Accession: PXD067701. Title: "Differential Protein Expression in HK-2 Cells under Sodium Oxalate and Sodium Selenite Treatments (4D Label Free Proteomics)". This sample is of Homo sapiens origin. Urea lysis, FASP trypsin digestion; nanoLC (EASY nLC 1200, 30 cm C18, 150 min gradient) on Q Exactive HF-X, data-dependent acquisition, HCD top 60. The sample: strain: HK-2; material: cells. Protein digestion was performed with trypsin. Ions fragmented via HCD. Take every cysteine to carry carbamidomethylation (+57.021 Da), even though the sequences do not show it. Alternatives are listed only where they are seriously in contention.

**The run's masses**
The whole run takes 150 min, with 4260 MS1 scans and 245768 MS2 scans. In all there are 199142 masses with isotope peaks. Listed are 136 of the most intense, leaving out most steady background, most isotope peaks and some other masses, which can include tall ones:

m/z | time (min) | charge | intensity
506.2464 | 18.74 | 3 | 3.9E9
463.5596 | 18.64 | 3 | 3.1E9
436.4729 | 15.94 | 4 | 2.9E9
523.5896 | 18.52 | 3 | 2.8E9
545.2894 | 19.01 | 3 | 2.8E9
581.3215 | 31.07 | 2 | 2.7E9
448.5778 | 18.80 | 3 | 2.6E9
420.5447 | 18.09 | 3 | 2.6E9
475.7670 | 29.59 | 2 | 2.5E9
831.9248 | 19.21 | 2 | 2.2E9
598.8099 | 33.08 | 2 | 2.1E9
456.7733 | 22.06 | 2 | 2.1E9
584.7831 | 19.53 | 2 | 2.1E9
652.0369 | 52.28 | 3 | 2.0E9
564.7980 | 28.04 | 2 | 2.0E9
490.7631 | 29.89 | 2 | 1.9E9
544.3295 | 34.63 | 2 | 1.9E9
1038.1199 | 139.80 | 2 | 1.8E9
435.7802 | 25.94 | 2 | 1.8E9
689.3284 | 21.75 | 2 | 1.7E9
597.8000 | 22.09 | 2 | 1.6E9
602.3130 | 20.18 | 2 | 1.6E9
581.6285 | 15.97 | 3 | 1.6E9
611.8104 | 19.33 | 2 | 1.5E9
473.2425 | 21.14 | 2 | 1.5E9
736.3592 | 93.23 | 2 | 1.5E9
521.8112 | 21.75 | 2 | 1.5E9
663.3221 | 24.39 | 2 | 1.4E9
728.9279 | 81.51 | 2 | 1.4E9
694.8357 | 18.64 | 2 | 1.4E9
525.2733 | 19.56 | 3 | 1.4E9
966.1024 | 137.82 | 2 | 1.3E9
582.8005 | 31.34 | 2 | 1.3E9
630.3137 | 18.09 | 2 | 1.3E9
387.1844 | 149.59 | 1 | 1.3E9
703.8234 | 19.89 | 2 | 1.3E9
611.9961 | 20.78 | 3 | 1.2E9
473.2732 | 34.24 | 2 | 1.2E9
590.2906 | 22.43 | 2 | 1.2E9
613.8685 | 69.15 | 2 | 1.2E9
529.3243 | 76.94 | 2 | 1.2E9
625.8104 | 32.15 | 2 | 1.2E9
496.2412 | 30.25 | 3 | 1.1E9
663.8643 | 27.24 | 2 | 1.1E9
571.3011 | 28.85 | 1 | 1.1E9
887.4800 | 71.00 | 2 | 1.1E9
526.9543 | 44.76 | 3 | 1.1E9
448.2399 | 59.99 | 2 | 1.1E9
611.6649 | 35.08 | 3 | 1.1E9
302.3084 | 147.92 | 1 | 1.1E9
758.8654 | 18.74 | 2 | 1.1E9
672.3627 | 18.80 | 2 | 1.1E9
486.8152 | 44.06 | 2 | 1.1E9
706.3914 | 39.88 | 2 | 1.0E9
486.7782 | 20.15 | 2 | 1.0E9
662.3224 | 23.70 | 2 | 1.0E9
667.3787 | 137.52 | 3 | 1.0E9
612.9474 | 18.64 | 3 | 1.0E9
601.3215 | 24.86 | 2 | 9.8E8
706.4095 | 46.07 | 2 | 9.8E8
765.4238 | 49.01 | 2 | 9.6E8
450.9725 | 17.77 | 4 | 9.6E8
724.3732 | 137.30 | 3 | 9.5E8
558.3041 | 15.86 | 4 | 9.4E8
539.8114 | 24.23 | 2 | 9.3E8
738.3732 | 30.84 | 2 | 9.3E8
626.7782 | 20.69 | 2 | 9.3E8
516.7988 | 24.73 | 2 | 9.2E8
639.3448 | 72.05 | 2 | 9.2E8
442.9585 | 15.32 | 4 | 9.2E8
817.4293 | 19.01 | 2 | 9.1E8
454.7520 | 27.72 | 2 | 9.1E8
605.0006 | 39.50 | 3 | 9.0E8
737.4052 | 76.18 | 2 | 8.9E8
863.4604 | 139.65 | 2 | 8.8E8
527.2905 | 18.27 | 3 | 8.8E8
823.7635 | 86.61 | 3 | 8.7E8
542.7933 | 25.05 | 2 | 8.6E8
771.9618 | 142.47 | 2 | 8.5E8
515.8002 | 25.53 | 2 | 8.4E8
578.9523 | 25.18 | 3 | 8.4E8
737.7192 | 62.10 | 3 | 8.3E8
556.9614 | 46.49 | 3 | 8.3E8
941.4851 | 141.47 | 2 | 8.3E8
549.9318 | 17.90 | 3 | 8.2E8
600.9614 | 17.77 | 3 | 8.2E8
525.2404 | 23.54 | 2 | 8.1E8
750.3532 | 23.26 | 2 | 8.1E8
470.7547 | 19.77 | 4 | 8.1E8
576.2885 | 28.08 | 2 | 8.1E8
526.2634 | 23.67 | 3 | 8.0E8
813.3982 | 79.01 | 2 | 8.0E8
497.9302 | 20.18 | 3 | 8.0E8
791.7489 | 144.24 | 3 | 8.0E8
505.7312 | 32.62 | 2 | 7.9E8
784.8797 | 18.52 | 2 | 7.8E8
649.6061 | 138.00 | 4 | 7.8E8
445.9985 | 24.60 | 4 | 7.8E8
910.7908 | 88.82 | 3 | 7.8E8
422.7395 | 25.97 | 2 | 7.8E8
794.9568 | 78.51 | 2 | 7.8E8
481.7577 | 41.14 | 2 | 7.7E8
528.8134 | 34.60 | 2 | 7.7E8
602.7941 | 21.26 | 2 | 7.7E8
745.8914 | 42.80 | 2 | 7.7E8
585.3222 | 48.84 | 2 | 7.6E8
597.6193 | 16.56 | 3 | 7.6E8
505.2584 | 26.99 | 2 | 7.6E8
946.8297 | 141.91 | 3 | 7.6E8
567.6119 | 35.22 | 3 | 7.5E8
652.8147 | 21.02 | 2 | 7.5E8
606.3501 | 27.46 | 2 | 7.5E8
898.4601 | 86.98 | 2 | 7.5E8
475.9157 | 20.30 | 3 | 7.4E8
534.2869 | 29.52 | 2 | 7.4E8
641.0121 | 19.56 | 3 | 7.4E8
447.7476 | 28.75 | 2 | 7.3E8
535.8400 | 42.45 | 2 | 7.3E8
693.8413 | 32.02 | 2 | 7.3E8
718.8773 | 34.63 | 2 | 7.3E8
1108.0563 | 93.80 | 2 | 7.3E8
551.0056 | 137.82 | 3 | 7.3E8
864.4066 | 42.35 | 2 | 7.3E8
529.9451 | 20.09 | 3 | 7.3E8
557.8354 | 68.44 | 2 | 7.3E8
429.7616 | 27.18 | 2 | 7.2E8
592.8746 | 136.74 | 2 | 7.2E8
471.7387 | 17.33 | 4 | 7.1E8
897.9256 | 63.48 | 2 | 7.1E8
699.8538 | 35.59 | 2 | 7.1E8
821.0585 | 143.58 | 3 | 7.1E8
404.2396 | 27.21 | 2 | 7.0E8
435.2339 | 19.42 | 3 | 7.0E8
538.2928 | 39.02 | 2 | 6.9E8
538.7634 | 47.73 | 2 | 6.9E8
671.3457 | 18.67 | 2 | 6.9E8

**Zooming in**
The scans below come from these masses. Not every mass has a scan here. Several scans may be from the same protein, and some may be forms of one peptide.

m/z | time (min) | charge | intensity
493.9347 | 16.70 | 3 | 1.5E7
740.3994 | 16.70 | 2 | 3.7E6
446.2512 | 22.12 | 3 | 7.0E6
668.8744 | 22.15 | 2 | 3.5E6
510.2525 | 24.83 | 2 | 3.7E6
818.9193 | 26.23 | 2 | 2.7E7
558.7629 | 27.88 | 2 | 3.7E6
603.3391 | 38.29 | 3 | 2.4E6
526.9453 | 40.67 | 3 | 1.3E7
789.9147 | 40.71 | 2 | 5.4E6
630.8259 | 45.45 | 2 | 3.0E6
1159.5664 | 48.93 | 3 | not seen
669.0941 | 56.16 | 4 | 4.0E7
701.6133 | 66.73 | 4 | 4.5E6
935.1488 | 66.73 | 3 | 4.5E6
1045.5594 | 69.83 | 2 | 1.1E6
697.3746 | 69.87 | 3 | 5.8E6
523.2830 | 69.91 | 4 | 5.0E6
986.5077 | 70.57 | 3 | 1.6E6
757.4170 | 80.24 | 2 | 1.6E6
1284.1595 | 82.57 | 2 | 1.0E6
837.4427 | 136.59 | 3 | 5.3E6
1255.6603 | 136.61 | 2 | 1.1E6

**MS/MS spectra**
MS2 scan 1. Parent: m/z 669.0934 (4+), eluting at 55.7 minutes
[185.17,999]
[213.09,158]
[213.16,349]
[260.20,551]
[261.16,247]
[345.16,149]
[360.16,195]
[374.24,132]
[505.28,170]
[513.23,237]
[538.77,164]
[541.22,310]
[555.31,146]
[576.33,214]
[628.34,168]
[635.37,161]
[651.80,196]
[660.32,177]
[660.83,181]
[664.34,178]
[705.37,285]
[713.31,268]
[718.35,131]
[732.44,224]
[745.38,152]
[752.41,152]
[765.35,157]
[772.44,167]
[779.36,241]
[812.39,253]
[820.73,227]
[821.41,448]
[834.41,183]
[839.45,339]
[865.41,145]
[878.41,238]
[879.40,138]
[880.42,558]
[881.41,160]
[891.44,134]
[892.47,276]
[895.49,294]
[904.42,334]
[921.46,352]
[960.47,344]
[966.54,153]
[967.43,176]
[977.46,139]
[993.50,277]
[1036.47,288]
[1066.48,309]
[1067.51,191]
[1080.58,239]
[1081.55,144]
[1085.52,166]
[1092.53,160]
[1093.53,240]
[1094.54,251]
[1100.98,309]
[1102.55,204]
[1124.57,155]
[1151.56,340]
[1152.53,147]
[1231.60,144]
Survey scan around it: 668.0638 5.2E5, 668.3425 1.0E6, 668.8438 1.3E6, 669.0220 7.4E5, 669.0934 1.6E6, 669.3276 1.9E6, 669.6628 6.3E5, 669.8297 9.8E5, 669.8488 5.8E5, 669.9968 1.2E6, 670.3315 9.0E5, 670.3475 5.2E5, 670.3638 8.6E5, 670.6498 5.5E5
Fragment ions: 260.20: y2 | 635.37: y5 | 772.44: y6 | 960.47: y18^2 | 820.73: y23^3 | 213.16: b2 | 977.46: b10-17 | 878.41: b18-17^2 | 185.17: a2 | 664.34: precursor-18^4
Possible sequences:
1. LVSGMQHPGSAGGVYETTQHFIDIK as its M+1 isotope 25%

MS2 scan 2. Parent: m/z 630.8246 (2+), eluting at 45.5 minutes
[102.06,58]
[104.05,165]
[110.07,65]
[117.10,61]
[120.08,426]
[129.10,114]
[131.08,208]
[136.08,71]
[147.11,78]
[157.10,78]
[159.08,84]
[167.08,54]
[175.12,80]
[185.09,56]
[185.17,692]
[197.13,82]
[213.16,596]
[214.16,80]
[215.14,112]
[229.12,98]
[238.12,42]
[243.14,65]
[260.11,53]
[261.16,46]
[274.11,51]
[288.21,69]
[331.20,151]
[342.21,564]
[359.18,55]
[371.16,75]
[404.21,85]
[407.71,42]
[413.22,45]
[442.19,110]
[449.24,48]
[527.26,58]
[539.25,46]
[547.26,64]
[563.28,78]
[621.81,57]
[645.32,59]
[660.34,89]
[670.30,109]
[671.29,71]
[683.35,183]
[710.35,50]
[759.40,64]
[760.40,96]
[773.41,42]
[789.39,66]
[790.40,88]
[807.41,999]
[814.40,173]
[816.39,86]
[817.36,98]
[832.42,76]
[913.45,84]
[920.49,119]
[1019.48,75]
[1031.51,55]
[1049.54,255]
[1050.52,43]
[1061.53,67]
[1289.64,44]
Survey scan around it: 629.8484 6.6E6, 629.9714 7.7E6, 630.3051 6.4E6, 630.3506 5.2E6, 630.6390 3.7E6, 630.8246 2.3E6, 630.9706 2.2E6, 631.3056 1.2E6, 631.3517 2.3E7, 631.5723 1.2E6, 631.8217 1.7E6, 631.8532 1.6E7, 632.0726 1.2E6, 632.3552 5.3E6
Fragment ions: 175.12: y1 | 547.26: y4 | 660.34: y5 | 214.16: a2 | 621.81: precursor-18^2 | 102.06: imm. E | 104.05: imm. M
Possible sequences:
1. QLDMILDEQR 90%

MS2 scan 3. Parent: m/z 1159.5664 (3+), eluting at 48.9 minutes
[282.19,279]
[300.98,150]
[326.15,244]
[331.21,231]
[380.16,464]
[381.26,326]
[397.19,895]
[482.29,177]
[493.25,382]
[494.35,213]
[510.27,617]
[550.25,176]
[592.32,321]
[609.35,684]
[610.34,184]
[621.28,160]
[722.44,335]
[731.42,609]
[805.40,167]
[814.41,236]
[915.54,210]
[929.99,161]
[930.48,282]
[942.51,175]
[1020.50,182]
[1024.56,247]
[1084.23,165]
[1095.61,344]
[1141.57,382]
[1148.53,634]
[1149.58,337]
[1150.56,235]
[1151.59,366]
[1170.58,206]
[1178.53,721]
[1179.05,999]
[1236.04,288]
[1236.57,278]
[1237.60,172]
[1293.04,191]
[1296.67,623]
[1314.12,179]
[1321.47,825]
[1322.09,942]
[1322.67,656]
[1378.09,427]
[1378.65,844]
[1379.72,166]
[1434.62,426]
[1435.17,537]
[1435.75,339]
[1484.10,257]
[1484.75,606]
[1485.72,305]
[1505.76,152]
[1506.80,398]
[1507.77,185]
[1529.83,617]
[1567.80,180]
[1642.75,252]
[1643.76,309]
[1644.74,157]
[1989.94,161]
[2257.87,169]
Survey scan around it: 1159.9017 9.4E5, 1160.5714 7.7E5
Fragment ions: 550.25: y4 | 621.28: y5 | 805.40: y7 | 1020.50: y9 | 1148.53: y11 | 1642.75: y15 | 1178.53: y21^2 | 1236.04: y22^2 | 1293.04: y23^2 | 1378.09: y25^2 | 326.15: b3 | 397.19: b4 | 510.27: b5 | 609.35: b6 | 380.16: b4-17 | 493.25: b5-17 | 592.32: b6-17
Possible sequences:
1. NNPAIVIIGNN[Deamidated]GQIHYDHQNDGASQALASCQR 85%

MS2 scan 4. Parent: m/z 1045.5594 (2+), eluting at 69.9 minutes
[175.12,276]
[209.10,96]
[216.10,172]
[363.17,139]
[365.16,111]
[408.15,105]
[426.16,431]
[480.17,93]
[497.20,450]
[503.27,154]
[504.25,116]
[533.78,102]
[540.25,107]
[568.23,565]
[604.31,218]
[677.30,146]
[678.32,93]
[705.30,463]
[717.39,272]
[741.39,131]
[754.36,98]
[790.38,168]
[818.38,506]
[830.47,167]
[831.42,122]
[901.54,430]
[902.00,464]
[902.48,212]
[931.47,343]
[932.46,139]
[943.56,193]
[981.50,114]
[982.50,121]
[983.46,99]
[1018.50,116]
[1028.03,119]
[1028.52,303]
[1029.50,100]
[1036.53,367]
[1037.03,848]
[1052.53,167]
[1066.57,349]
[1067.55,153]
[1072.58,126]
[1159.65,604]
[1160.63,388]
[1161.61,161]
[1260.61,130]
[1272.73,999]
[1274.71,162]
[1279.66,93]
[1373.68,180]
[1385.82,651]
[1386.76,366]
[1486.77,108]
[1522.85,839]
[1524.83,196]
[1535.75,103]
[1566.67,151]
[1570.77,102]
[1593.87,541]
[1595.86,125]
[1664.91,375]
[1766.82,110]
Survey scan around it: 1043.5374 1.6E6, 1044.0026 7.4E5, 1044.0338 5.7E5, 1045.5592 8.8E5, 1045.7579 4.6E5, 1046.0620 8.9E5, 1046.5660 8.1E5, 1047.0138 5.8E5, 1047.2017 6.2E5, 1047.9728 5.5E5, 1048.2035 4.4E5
Fragment ions: 175.12: y1 | 503.27: y4 | 604.31: y5 | 717.39: y6 | 830.47: y7 | 943.56: y8 | 1072.58: y9 | 1159.65: y10 | 1272.73: y11 | 1385.82: y12 | 1522.85: y13 | 1593.87: y14 | 1664.91: y15 | 426.16: b3 | 497.20: b4 | 568.23: b5 | 705.30: b6 | 818.38: b7 | 931.47: b8 | 1018.50: b9 | 1260.61: b11 | 1373.68: b12 | 1486.77: b13 | 408.15: b3-18 | 480.17: b4-17 | 677.30: a6 | 790.38: a7 | 1036.53: precursor-18^2 | 1037.03: precursor-17^2 | 209.10: int(HA)
Possible sequences:
1. CQHAAHIISELILTAQER 99%

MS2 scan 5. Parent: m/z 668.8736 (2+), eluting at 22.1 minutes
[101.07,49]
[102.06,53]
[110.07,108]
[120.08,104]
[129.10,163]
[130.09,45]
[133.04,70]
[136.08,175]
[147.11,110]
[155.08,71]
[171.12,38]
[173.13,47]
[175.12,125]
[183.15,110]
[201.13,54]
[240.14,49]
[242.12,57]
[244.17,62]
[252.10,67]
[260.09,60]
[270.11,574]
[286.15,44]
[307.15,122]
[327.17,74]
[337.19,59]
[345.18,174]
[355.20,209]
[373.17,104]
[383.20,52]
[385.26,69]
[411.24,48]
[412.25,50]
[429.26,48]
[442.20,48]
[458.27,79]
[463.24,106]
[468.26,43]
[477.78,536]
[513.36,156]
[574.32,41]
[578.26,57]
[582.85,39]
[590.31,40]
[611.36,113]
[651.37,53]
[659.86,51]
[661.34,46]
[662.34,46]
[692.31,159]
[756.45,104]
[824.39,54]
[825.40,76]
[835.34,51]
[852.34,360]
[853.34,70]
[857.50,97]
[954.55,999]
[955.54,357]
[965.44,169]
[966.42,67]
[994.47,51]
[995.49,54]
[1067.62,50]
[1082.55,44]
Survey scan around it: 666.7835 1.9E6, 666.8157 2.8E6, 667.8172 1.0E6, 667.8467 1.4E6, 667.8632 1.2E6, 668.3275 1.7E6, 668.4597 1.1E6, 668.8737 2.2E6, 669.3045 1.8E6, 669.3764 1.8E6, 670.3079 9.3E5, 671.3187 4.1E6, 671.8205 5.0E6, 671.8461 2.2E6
Fragment ions: 175.12: y1 | 385.26: y3 | 513.36: y4 | 756.45: y7 | 857.50: y8 | 954.55: y9 | 477.78: y9^2 | 1067.62: y10 | 582.85: y11^2 | 611.36: y12^2 | 270.11: b3 | 383.20: b4 | 824.39: b9 | 252.10: b3-18 | 242.12: a3 | 355.20: a4 | 659.86: precursor-18^2 | 155.08: int(GP)
Possible sequences:
1. DGPLPTGADKPLR 99%

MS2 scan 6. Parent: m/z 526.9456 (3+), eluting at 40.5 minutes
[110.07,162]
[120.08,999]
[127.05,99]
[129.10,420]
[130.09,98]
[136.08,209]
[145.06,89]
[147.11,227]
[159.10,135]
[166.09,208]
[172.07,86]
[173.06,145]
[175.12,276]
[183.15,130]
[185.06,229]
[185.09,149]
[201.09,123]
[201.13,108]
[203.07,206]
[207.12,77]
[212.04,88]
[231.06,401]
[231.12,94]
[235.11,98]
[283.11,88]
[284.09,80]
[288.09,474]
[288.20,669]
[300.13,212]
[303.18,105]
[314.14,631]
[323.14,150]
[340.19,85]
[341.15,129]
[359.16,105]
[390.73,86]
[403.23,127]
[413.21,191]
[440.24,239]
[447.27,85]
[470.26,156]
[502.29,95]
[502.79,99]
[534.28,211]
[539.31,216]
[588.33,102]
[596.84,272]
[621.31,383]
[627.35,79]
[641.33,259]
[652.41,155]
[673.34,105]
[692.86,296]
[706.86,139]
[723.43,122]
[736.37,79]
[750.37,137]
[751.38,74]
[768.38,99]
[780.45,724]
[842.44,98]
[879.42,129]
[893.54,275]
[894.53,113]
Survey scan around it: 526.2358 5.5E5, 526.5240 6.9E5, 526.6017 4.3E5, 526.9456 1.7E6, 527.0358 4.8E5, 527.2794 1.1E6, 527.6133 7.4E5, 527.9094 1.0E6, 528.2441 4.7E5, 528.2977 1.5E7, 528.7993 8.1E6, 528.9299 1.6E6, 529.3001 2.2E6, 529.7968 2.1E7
Fragment ions: 175.12: y1 | 303.18: y2 | 440.24: y3 | 539.31: y4 | 652.41: y5 | 723.43: y6 | 780.45: y7 | 390.73: y7^2 | 893.54: y8 | 447.27: y8^2 | 596.84: y11^2 | 231.06: b2 | 288.09: b3 | 502.79: y9-17^2 | 588.33: y11-17^2 | 203.07: a2 | 110.07: imm. H
Possible sequences:
1. DDGVGNQLGALVHQR 99%

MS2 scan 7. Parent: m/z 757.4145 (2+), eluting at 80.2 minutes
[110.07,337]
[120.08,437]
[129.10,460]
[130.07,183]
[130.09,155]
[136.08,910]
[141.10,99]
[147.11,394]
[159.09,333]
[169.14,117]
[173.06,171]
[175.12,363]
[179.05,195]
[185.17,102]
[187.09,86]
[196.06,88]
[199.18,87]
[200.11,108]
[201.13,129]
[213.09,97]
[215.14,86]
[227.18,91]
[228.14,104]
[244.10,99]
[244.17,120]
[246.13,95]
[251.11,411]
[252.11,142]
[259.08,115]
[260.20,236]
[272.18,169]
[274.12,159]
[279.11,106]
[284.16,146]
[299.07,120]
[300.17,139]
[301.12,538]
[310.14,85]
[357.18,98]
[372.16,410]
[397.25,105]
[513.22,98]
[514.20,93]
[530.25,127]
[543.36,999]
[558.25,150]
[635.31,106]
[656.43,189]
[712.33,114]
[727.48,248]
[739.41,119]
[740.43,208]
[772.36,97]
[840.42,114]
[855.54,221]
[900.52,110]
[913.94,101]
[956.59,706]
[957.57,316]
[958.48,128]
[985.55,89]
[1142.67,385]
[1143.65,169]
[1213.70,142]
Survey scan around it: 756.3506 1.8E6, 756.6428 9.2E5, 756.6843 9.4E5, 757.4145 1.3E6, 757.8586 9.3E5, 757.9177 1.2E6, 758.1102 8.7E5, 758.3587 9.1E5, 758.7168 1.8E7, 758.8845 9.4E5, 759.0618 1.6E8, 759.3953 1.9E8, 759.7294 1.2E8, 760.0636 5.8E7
Fragment ions: 147.11: y1 | 260.20: y2 | 543.36: y5 | 656.43: y6 | 727.48: y7 | 855.54: y8 | 956.59: y9 | 1142.67: y10 | 1213.70: y11 | 173.06: b2 | 301.12: b3 | 372.16: b4 | 129.10: y1-18 | 130.09: y1-17 | 284.16: int(PSV) | 397.25: int(LPSV) | 159.09: imm. W
Possible sequences:
1. GDQAWTQALPSVIK 99%

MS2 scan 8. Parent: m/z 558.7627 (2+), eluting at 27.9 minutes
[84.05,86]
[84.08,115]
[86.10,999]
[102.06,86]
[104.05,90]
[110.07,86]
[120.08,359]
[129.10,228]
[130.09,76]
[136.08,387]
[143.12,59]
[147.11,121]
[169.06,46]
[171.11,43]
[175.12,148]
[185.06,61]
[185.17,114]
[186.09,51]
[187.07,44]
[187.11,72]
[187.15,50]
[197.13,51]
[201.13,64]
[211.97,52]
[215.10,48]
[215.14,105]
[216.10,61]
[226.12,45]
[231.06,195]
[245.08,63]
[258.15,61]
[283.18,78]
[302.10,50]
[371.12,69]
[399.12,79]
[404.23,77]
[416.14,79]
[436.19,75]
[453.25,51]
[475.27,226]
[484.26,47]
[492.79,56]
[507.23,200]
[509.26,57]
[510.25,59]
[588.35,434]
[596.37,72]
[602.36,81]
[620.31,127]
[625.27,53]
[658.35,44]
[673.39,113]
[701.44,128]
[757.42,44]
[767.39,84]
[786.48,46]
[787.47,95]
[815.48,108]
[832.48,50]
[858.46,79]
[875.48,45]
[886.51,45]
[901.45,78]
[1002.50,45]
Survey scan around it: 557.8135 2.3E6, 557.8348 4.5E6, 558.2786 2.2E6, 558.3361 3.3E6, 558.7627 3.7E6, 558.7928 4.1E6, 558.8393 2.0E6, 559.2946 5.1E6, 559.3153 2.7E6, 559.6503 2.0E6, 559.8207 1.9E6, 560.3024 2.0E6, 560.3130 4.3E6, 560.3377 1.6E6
Fragment ions: 147.11: y1 | 436.19: y3 | 507.23: y4 | 620.31: y5 | 767.39: y6 | 187.07: b2 | 129.10: y1-18 | 130.09: y1-17 | 258.15: y2-18 | 169.06: b2-18 | 102.06: a1 | 84.05: imm. E-18 | 84.08: imm. K-17 | 86.10: imm. L/I | 120.08: imm. F | 136.08: imm. Y
Possible sequences:
1. EGYFLACEK 95%

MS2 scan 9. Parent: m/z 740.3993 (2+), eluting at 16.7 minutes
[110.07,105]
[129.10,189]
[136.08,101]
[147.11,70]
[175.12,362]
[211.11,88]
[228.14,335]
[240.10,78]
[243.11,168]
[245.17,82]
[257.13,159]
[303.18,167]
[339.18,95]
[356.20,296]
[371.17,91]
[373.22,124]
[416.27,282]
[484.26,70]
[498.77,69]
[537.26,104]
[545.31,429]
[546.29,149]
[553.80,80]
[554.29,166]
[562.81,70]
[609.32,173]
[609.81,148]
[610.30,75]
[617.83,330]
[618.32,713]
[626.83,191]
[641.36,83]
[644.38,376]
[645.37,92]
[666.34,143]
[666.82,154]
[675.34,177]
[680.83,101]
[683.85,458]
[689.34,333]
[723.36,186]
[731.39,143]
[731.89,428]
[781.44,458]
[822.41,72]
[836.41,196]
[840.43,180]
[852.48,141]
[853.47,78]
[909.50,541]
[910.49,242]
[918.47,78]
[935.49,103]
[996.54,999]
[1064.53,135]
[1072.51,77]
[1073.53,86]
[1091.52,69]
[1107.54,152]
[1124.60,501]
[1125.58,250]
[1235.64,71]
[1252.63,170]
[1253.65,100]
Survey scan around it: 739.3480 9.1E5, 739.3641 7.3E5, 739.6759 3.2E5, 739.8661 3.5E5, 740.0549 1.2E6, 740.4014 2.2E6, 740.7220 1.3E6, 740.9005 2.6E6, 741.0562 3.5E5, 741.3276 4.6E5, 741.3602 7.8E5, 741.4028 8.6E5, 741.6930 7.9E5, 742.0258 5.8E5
Fragment ions: 175.12: y1 | 303.18: y2 | 416.27: y3 | 545.31: y4 | 644.38: y5 | 781.44: y6 | 852.48: y7 | 909.50: y8 | 996.54: y9 | 498.77: y9^2 | 1124.60: y10 | 562.81: y10^2 | 626.83: y11^2 | 683.85: y12^2 | 228.14: b2 | 356.20: b3 | 484.26: b4 | 836.41: b8 | 935.49: b9 | 1064.53: b10 | 553.80: y10-18^2 | 554.29: y10-17^2 | 1235.64: y11-17 | 617.83: y11-18^2 | 618.32: y11-17^2 | 675.34: y12-17^2 | 211.11: b2-17 | 339.18: b3-17 | 610.30: b6-18 | 918.47: b9-17 | 731.39: precursor-18^2 | 731.89: precursor-17^2 | 243.11: int(NQ) | 257.13: int(QQ) | 371.17: int(NQQ) | 110.07: imm. H
Possible sequences:
1. INQQSGAHVELQR 99%

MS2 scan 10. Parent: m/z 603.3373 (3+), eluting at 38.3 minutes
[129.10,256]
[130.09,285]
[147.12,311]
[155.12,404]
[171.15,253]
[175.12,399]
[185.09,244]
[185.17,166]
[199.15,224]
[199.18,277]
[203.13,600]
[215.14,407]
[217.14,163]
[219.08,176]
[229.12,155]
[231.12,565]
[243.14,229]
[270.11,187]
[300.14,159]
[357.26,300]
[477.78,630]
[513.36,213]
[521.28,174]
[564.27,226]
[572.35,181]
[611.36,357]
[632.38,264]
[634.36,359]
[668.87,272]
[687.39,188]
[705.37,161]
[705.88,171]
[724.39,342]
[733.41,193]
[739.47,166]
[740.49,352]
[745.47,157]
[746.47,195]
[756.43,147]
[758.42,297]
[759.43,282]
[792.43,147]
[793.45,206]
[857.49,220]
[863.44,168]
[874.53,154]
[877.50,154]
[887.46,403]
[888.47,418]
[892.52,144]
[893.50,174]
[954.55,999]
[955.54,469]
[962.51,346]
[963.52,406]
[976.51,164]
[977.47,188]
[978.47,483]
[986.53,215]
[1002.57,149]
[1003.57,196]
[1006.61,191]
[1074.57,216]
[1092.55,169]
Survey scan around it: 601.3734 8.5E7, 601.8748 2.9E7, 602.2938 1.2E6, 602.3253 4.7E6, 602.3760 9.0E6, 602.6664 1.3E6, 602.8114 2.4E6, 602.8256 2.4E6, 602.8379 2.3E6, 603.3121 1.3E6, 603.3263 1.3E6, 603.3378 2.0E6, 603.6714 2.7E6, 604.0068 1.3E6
Compared with scan 5, this peptide measures about 471.26 Da heavier. Recurring here: that scan's y1, y4, y8, y9, y9^2 and y12^2.
Fragment ions: 175.12: y1 | 513.36: y4 | 756.43: y7 | 857.49: y8 | 954.55: y9 | 477.78: y9^2 | 611.36: y12^2 | 668.87: y13^2 | 231.12: b2 | 724.39: y14-17^2 | 1092.55: b11-17 | 203.13: a2
Possible sequences:
1. VMIQDGPLPTGADKPLR 99%

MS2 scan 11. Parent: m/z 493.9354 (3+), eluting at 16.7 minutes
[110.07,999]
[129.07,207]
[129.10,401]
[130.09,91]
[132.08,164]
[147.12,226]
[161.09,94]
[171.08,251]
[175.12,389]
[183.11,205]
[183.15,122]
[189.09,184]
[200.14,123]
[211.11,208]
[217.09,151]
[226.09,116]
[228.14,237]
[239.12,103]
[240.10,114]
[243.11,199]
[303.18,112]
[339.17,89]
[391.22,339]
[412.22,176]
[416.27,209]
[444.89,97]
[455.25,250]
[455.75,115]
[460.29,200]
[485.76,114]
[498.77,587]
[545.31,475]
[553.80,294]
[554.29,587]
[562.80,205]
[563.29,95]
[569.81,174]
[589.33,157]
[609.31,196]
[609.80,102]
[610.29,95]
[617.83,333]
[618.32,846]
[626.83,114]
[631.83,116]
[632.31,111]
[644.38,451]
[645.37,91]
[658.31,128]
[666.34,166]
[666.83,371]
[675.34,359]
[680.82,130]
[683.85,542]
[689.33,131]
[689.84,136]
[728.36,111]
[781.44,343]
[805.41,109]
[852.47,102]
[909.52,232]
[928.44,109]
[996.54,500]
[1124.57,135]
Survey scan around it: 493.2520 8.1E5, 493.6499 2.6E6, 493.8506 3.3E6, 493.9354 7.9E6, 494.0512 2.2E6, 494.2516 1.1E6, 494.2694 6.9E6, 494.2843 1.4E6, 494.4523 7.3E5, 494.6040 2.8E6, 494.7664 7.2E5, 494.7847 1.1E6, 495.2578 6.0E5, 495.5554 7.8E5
The same neutral mass as scan 9, at another charge and at about the same time. Shared peaks include scan 9's y6, y7, y9, y9^2, y10, y10^2, y11^2 and y12^2.
Fragment ions: 175.12: y1 | 303.18: y2 | 416.27: y3 | 545.31: y4 | 644.38: y5 | 781.44: y6 | 391.22: y6^2 | 852.47: y7 | 455.25: y8^2 | 996.54: y9 | 498.77: y9^2 | 1124.57: y10 | 562.80: y10^2 | 626.83: y11^2 | 683.85: y12^2 | 228.14: b2 | 553.80: y10-18^2 | 554.29: y10-17^2 | 617.83: y11-18^2 | 618.32: y11-17^2 | 675.34: y12-17^2 | 211.11: b2-17 | 339.17: b3-17 | 610.29: b6-18 | 200.14: a2 | 129.07: int(GA) | 243.11: int(NQ) | 110.07: imm. H
Possible sequences:
1. INQQSGAHVELQR 99%

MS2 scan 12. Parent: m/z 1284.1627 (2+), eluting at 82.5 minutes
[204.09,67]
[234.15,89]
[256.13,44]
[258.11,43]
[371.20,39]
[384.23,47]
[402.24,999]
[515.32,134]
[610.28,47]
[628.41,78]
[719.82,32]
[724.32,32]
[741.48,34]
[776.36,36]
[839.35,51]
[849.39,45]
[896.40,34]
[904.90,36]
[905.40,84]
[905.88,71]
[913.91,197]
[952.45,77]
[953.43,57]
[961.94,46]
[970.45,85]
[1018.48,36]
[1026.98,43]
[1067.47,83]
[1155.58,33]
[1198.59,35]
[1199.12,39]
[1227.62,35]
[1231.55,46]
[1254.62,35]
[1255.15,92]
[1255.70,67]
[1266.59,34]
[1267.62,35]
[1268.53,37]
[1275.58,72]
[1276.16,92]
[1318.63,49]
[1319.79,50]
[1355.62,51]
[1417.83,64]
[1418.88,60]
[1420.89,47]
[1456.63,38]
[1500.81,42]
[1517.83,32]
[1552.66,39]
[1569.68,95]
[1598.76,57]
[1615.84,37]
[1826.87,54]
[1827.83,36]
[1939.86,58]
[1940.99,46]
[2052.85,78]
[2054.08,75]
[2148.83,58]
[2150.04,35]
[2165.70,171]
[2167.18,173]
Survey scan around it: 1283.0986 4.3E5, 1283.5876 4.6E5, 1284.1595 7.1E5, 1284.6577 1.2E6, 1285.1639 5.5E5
Fragment ions: 234.15: y2 | 402.24: y4 | 515.32: y5 | 628.41: y6 | 741.48: y7 | 1500.81: y14 | 1615.84: y15 | 1198.59: y22^2 | 610.28: b6 | 724.32: b7 | 839.35: b8 | 952.45: b9 | 1067.47: b10 | 1268.53: b12 | 1456.63: b14 | 1569.68: b15 | 849.39: b16^2 | 913.91: b17^2 | 1939.86: b18 | 970.45: b18^2 | 1026.98: b19^2 | 384.23: y4-18 | 1940.99: y18-17 | 719.82: b14-18^2 | 1552.66: b15-17 | 776.36: b15-18^2 | 904.90: b17-18^2 | 905.40: b17-17^2 | 961.94: b18-17^2 | 1018.48: b19-17^2 | 256.13: int(PAS) | 258.11: int(QE) | 371.20: int(IQE)
Possible sequences:
1. NGPGFHNDIDSNSTIQEILIPASK 99%

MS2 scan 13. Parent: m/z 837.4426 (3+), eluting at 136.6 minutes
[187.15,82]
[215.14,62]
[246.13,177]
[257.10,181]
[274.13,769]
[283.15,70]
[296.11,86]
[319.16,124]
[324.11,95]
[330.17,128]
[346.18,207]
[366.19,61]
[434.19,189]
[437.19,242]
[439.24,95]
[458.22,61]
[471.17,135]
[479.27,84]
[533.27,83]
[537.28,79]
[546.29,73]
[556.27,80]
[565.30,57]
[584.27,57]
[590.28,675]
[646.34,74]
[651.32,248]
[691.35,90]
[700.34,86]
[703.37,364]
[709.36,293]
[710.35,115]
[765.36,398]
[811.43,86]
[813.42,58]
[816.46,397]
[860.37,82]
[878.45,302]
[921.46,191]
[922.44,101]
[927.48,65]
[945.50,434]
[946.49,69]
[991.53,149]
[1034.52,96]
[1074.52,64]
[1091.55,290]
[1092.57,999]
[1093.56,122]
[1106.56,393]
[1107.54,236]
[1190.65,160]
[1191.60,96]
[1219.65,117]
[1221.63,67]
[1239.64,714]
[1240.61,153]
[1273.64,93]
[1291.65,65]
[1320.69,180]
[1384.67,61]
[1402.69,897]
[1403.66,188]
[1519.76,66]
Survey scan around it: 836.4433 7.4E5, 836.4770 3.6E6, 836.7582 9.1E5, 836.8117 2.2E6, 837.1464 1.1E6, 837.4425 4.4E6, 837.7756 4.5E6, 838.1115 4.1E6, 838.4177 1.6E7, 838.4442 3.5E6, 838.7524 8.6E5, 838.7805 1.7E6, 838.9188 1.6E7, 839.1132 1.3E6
Fragment ions: 439.24: y3 | 651.32: y5 | 765.36: y6 | 878.45: y7 | 991.53: y8 | 1106.56: y9 | 1219.65: y10 | 1320.69: y11 | 366.19: b3 | 479.27: b4 | 709.36: b6 | 921.46: b8 | 1034.52: b9 | 1091.55: b10 | 546.29: b10^2 | 1291.65: b12 | 646.34: b12^2 | 1519.76: b14 | 691.35: b6-18 | 346.18: b6-18^2 | 537.28: b10-18^2 | 1273.64: b12-18 | 330.17: int(TID)
Possible sequences:
1. HDLLTEPDLGVTIDLINPDTYR 99%

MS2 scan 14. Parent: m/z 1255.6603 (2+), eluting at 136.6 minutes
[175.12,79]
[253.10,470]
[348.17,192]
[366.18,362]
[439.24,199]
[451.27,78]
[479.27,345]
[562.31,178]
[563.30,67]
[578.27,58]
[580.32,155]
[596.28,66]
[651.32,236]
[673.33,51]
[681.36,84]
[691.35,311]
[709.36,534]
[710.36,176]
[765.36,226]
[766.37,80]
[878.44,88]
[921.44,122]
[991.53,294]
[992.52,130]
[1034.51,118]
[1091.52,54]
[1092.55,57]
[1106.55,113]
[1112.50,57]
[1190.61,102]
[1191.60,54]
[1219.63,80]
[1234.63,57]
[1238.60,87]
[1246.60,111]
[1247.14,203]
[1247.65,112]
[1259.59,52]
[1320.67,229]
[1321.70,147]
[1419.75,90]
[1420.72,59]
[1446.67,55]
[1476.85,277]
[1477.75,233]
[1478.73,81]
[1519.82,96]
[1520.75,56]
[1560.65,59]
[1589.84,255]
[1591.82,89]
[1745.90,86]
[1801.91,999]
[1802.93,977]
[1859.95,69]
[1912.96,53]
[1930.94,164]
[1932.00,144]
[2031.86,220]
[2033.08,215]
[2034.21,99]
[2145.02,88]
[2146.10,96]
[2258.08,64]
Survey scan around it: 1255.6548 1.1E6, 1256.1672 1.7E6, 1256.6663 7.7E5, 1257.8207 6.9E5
Same neutral mass as scan 13, in a different charge state and at about the same time. Shared peaks include that scan's y3, y5, y6, y7, y8, y9, y10 and y11.
Fragment ions: 175.12: y1 | 439.24: y3 | 651.32: y5 | 765.36: y6 | 878.44: y7 | 991.53: y8 | 1106.55: y9 | 1219.63: y10 | 1320.67: y11 | 1419.75: y12 | 1589.84: y14 | 1801.91: y16 | 1930.94: y17 | 253.10: b2 | 366.18: b3 | 479.27: b4 | 709.36: b6 | 921.44: b8 | 1034.51: b9 | 1091.52: b10 | 1190.61: b11 | 1745.90: b16 | 1859.95: b17 | 1912.96: y17-18 | 348.17: b3-18 | 691.35: b6-18 | 681.36: a6 | 1247.14: precursor-17^2
Possible sequences:
1. HDLLTEPDLGVTIDLINPDTYR 99%

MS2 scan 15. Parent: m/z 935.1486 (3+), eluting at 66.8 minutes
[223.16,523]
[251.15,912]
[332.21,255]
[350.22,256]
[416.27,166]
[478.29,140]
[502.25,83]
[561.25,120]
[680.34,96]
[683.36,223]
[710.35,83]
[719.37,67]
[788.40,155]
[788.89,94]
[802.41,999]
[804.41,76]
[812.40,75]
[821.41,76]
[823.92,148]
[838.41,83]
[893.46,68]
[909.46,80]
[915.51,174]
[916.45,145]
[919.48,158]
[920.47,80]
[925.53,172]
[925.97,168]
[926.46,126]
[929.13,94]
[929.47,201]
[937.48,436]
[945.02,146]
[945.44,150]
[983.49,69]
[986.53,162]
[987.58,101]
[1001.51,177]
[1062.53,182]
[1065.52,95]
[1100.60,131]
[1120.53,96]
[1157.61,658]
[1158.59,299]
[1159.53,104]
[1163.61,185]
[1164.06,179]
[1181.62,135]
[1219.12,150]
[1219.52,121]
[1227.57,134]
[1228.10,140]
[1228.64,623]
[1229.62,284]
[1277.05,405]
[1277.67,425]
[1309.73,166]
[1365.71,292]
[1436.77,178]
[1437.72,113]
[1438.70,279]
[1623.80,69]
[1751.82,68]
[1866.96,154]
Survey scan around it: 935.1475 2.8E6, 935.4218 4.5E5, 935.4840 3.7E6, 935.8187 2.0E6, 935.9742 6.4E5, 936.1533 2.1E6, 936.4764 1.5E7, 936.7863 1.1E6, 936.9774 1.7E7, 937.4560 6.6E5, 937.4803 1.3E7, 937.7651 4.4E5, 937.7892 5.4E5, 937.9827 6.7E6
Fragment ions: 416.27: y3 | 802.41: y7 | 915.51: y8 | 986.53: y9 | 1100.60: y10 | 1157.61: y11 | 1228.64: y12 | 1365.71: y13 | 683.36: y13^2 | 1436.77: y14 | 1866.96: y17 | 983.49: y18^2 | 1062.53: y20^2 | 1227.57: y23^2 | 251.15: b2 | 350.22: b3 | 478.29: b4 | 680.34: b6 | 838.41: b8 | 937.48: b9 | 1181.62: b11 | 1438.70: b13 | 788.40: b14^2 | 823.92: b15^2 | 909.46: b17^2 | 1001.51: b19^2 | 710.35: y14-17^2 | 332.21: b3-18 | 919.48: b9-18 | 920.47: b9-17 | 1163.61: b11-18 | 223.16: a2 | 929.13: precursor-18^3 | 929.47: precursor-17^3
Possible sequences:
1. HLVQSDGTVPFWAHAGNAIPSSDQIR 99%

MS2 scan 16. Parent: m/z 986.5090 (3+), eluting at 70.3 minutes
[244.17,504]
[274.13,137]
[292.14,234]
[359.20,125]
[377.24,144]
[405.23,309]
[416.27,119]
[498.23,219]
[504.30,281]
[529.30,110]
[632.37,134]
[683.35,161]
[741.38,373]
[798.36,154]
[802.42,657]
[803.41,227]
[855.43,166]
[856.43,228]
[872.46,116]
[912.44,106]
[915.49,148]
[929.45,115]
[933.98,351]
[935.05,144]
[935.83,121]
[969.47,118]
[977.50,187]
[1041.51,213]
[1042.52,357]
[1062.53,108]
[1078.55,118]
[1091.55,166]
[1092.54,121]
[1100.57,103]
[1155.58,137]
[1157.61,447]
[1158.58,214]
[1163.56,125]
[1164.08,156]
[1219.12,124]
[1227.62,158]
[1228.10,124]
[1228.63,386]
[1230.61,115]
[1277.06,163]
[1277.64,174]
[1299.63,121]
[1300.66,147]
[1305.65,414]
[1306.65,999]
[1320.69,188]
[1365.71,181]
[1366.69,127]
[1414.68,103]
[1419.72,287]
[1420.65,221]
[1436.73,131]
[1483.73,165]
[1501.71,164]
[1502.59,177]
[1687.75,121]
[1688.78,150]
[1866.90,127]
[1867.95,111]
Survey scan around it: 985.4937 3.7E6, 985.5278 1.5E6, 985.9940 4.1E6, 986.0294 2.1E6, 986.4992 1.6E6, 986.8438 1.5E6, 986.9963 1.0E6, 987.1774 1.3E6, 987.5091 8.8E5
Against scan 15, the neutral mass is about 154.08 Da heavier. Recurring here: scan 15's y7, y8, y10, y11, y12, y13, y13^2 and y20^2. Shifted by that mass, divided by the ion's charge: scan 15's b2 to 405.23 (b4 here), b3 to 504.30 (b5 here), b4 to 632.37 (b6 here), b9 to 1091.55 (b11 here), b19^2 to 1078.55 (b21^2 here).
Fragment ions: 416.27: y3 | 802.42: y7 | 915.49: y8 | 1100.57: y10 | 1157.61: y11 | 1228.63: y12 | 1365.71: y13 | 683.35: y13^2 | 1436.73: y14 | 1866.90: y17 | 933.98: y17^2 | 1062.53: y20^2 | 1163.56: y22^2 | 1227.62: y23^2 | 292.14: b3 | 405.23: b4 | 504.30: b5 | 632.37: b6 | 1091.55: b11 | 929.45: b18^2 | 1078.55: b21^2 | 1419.72: y14-17 | 803.41: y15-17^2 | 274.13: b3-18 | 856.43: b16-18^2 | 977.50: b19-18^2
Possible sequences:
1. GPHLVQSDGTVPFWAHAGNAIPSSDQIR 99%

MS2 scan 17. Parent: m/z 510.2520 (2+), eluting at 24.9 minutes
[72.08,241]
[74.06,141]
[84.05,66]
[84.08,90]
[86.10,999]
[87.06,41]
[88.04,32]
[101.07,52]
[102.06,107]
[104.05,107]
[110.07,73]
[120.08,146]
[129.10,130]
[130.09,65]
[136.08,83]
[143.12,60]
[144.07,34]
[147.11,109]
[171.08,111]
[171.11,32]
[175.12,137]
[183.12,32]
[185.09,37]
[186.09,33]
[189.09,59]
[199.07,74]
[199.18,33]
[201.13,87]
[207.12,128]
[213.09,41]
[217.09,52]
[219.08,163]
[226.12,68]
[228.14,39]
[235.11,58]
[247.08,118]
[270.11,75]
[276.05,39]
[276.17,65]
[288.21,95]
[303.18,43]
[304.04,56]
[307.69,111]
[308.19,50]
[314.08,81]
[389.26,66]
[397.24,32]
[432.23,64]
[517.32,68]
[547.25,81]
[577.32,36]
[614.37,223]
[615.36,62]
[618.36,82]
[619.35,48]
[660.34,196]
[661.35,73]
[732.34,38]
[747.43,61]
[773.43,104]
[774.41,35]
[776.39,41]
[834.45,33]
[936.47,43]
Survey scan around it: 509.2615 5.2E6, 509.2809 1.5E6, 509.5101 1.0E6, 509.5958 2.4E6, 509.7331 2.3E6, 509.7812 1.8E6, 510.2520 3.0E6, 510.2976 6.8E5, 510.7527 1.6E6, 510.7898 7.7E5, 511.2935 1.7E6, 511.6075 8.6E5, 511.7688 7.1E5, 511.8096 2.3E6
Against scan 2, the neutral mass is about 241.15 Da lighter. Recurring here: that scan's y1, y4 and y5.
Fragment ions: 175.12: y1 | 303.18: y2 | 432.23: y3 | 547.25: y4 | 660.34: y5 | 773.43: y6 | 247.08: b2 | 88.04: a1 | 219.08: a2 | 84.05: imm. E-18 | 86.10: imm. L/I | 101.07: imm. Q | 102.06: imm. E | 104.05: imm. M
Possible sequences:
1. DMILDEQR 90%

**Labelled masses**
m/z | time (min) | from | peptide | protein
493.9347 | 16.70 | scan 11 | INQQSGAHVELQR | FUBP3
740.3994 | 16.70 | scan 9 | INQQSGAHVELQR | FUBP3
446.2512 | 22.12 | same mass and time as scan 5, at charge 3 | DGPLPTGADKPLR | FUBP3
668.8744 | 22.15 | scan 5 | DGPLPTGADKPLR | FUBP3
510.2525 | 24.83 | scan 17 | DMILDEQR | LMAN1
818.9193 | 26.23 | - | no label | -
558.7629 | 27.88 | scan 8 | EGYFLACEK | IL18
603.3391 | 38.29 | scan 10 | VMIQDGPLPTGADKPLR | FUBP3
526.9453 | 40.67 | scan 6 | DDGVGNQLGALVHQR | FUBP3
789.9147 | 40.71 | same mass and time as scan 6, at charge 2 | DDGVGNQLGALVHQR | FUBP3
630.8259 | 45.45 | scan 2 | QLDMILDEQR | LMAN1
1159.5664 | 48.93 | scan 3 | NNPAIVIIGNN[Deamidated]GQIHYDHQNDGASQALASCQR | LMAN1
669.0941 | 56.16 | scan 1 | LVSGMQHPGSAGGVYETTQHFIDIK as its M+1 isotope (only a guess) | LMAN1, if the peptide is right
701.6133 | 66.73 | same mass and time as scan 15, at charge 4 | HLVQSDGTVPFWAHAGNAIPSSDQIR | LMAN1
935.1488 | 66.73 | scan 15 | HLVQSDGTVPFWAHAGNAIPSSDQIR | LMAN1
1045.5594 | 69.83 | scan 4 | CQHAAHIISELILTAQER | FUBP3
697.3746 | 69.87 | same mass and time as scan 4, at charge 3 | CQHAAHIISELILTAQER | FUBP3
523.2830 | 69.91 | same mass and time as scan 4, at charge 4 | CQHAAHIISELILTAQER | FUBP3
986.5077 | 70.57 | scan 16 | GPHLVQSDGTVPFWAHAGNAIPSSDQIR | LMAN1
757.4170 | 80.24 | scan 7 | GDQAWTQALPSVIK | DGLUCY
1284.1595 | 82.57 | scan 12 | NGPGFHNDIDSNSTIQEILIPASK | FUBP3
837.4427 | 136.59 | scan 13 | HDLLTEPDLGVTIDLINPDTYR | PAF1
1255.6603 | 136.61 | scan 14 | HDLLTEPDLGVTIDLINPDTYR | PAF1

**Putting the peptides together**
- Scans 2, 3, 15, 16 and 17: 5 peptides of Protein ERGIC-53 (LMAN1, P49257). These scans cover residues 54-81, 161-192 and 351-360 of its 510 residues. Scan 1 may belong here too.
- Scans 4, 5, 6, 9, 10, 11 and 12: 6 peptides of Far upstream element-binding protein 3 (FUBP3, Q96I24). These scans cover residues 61-75, 150-173, 197-213, 310-327 and 380-392 of its 572 residues.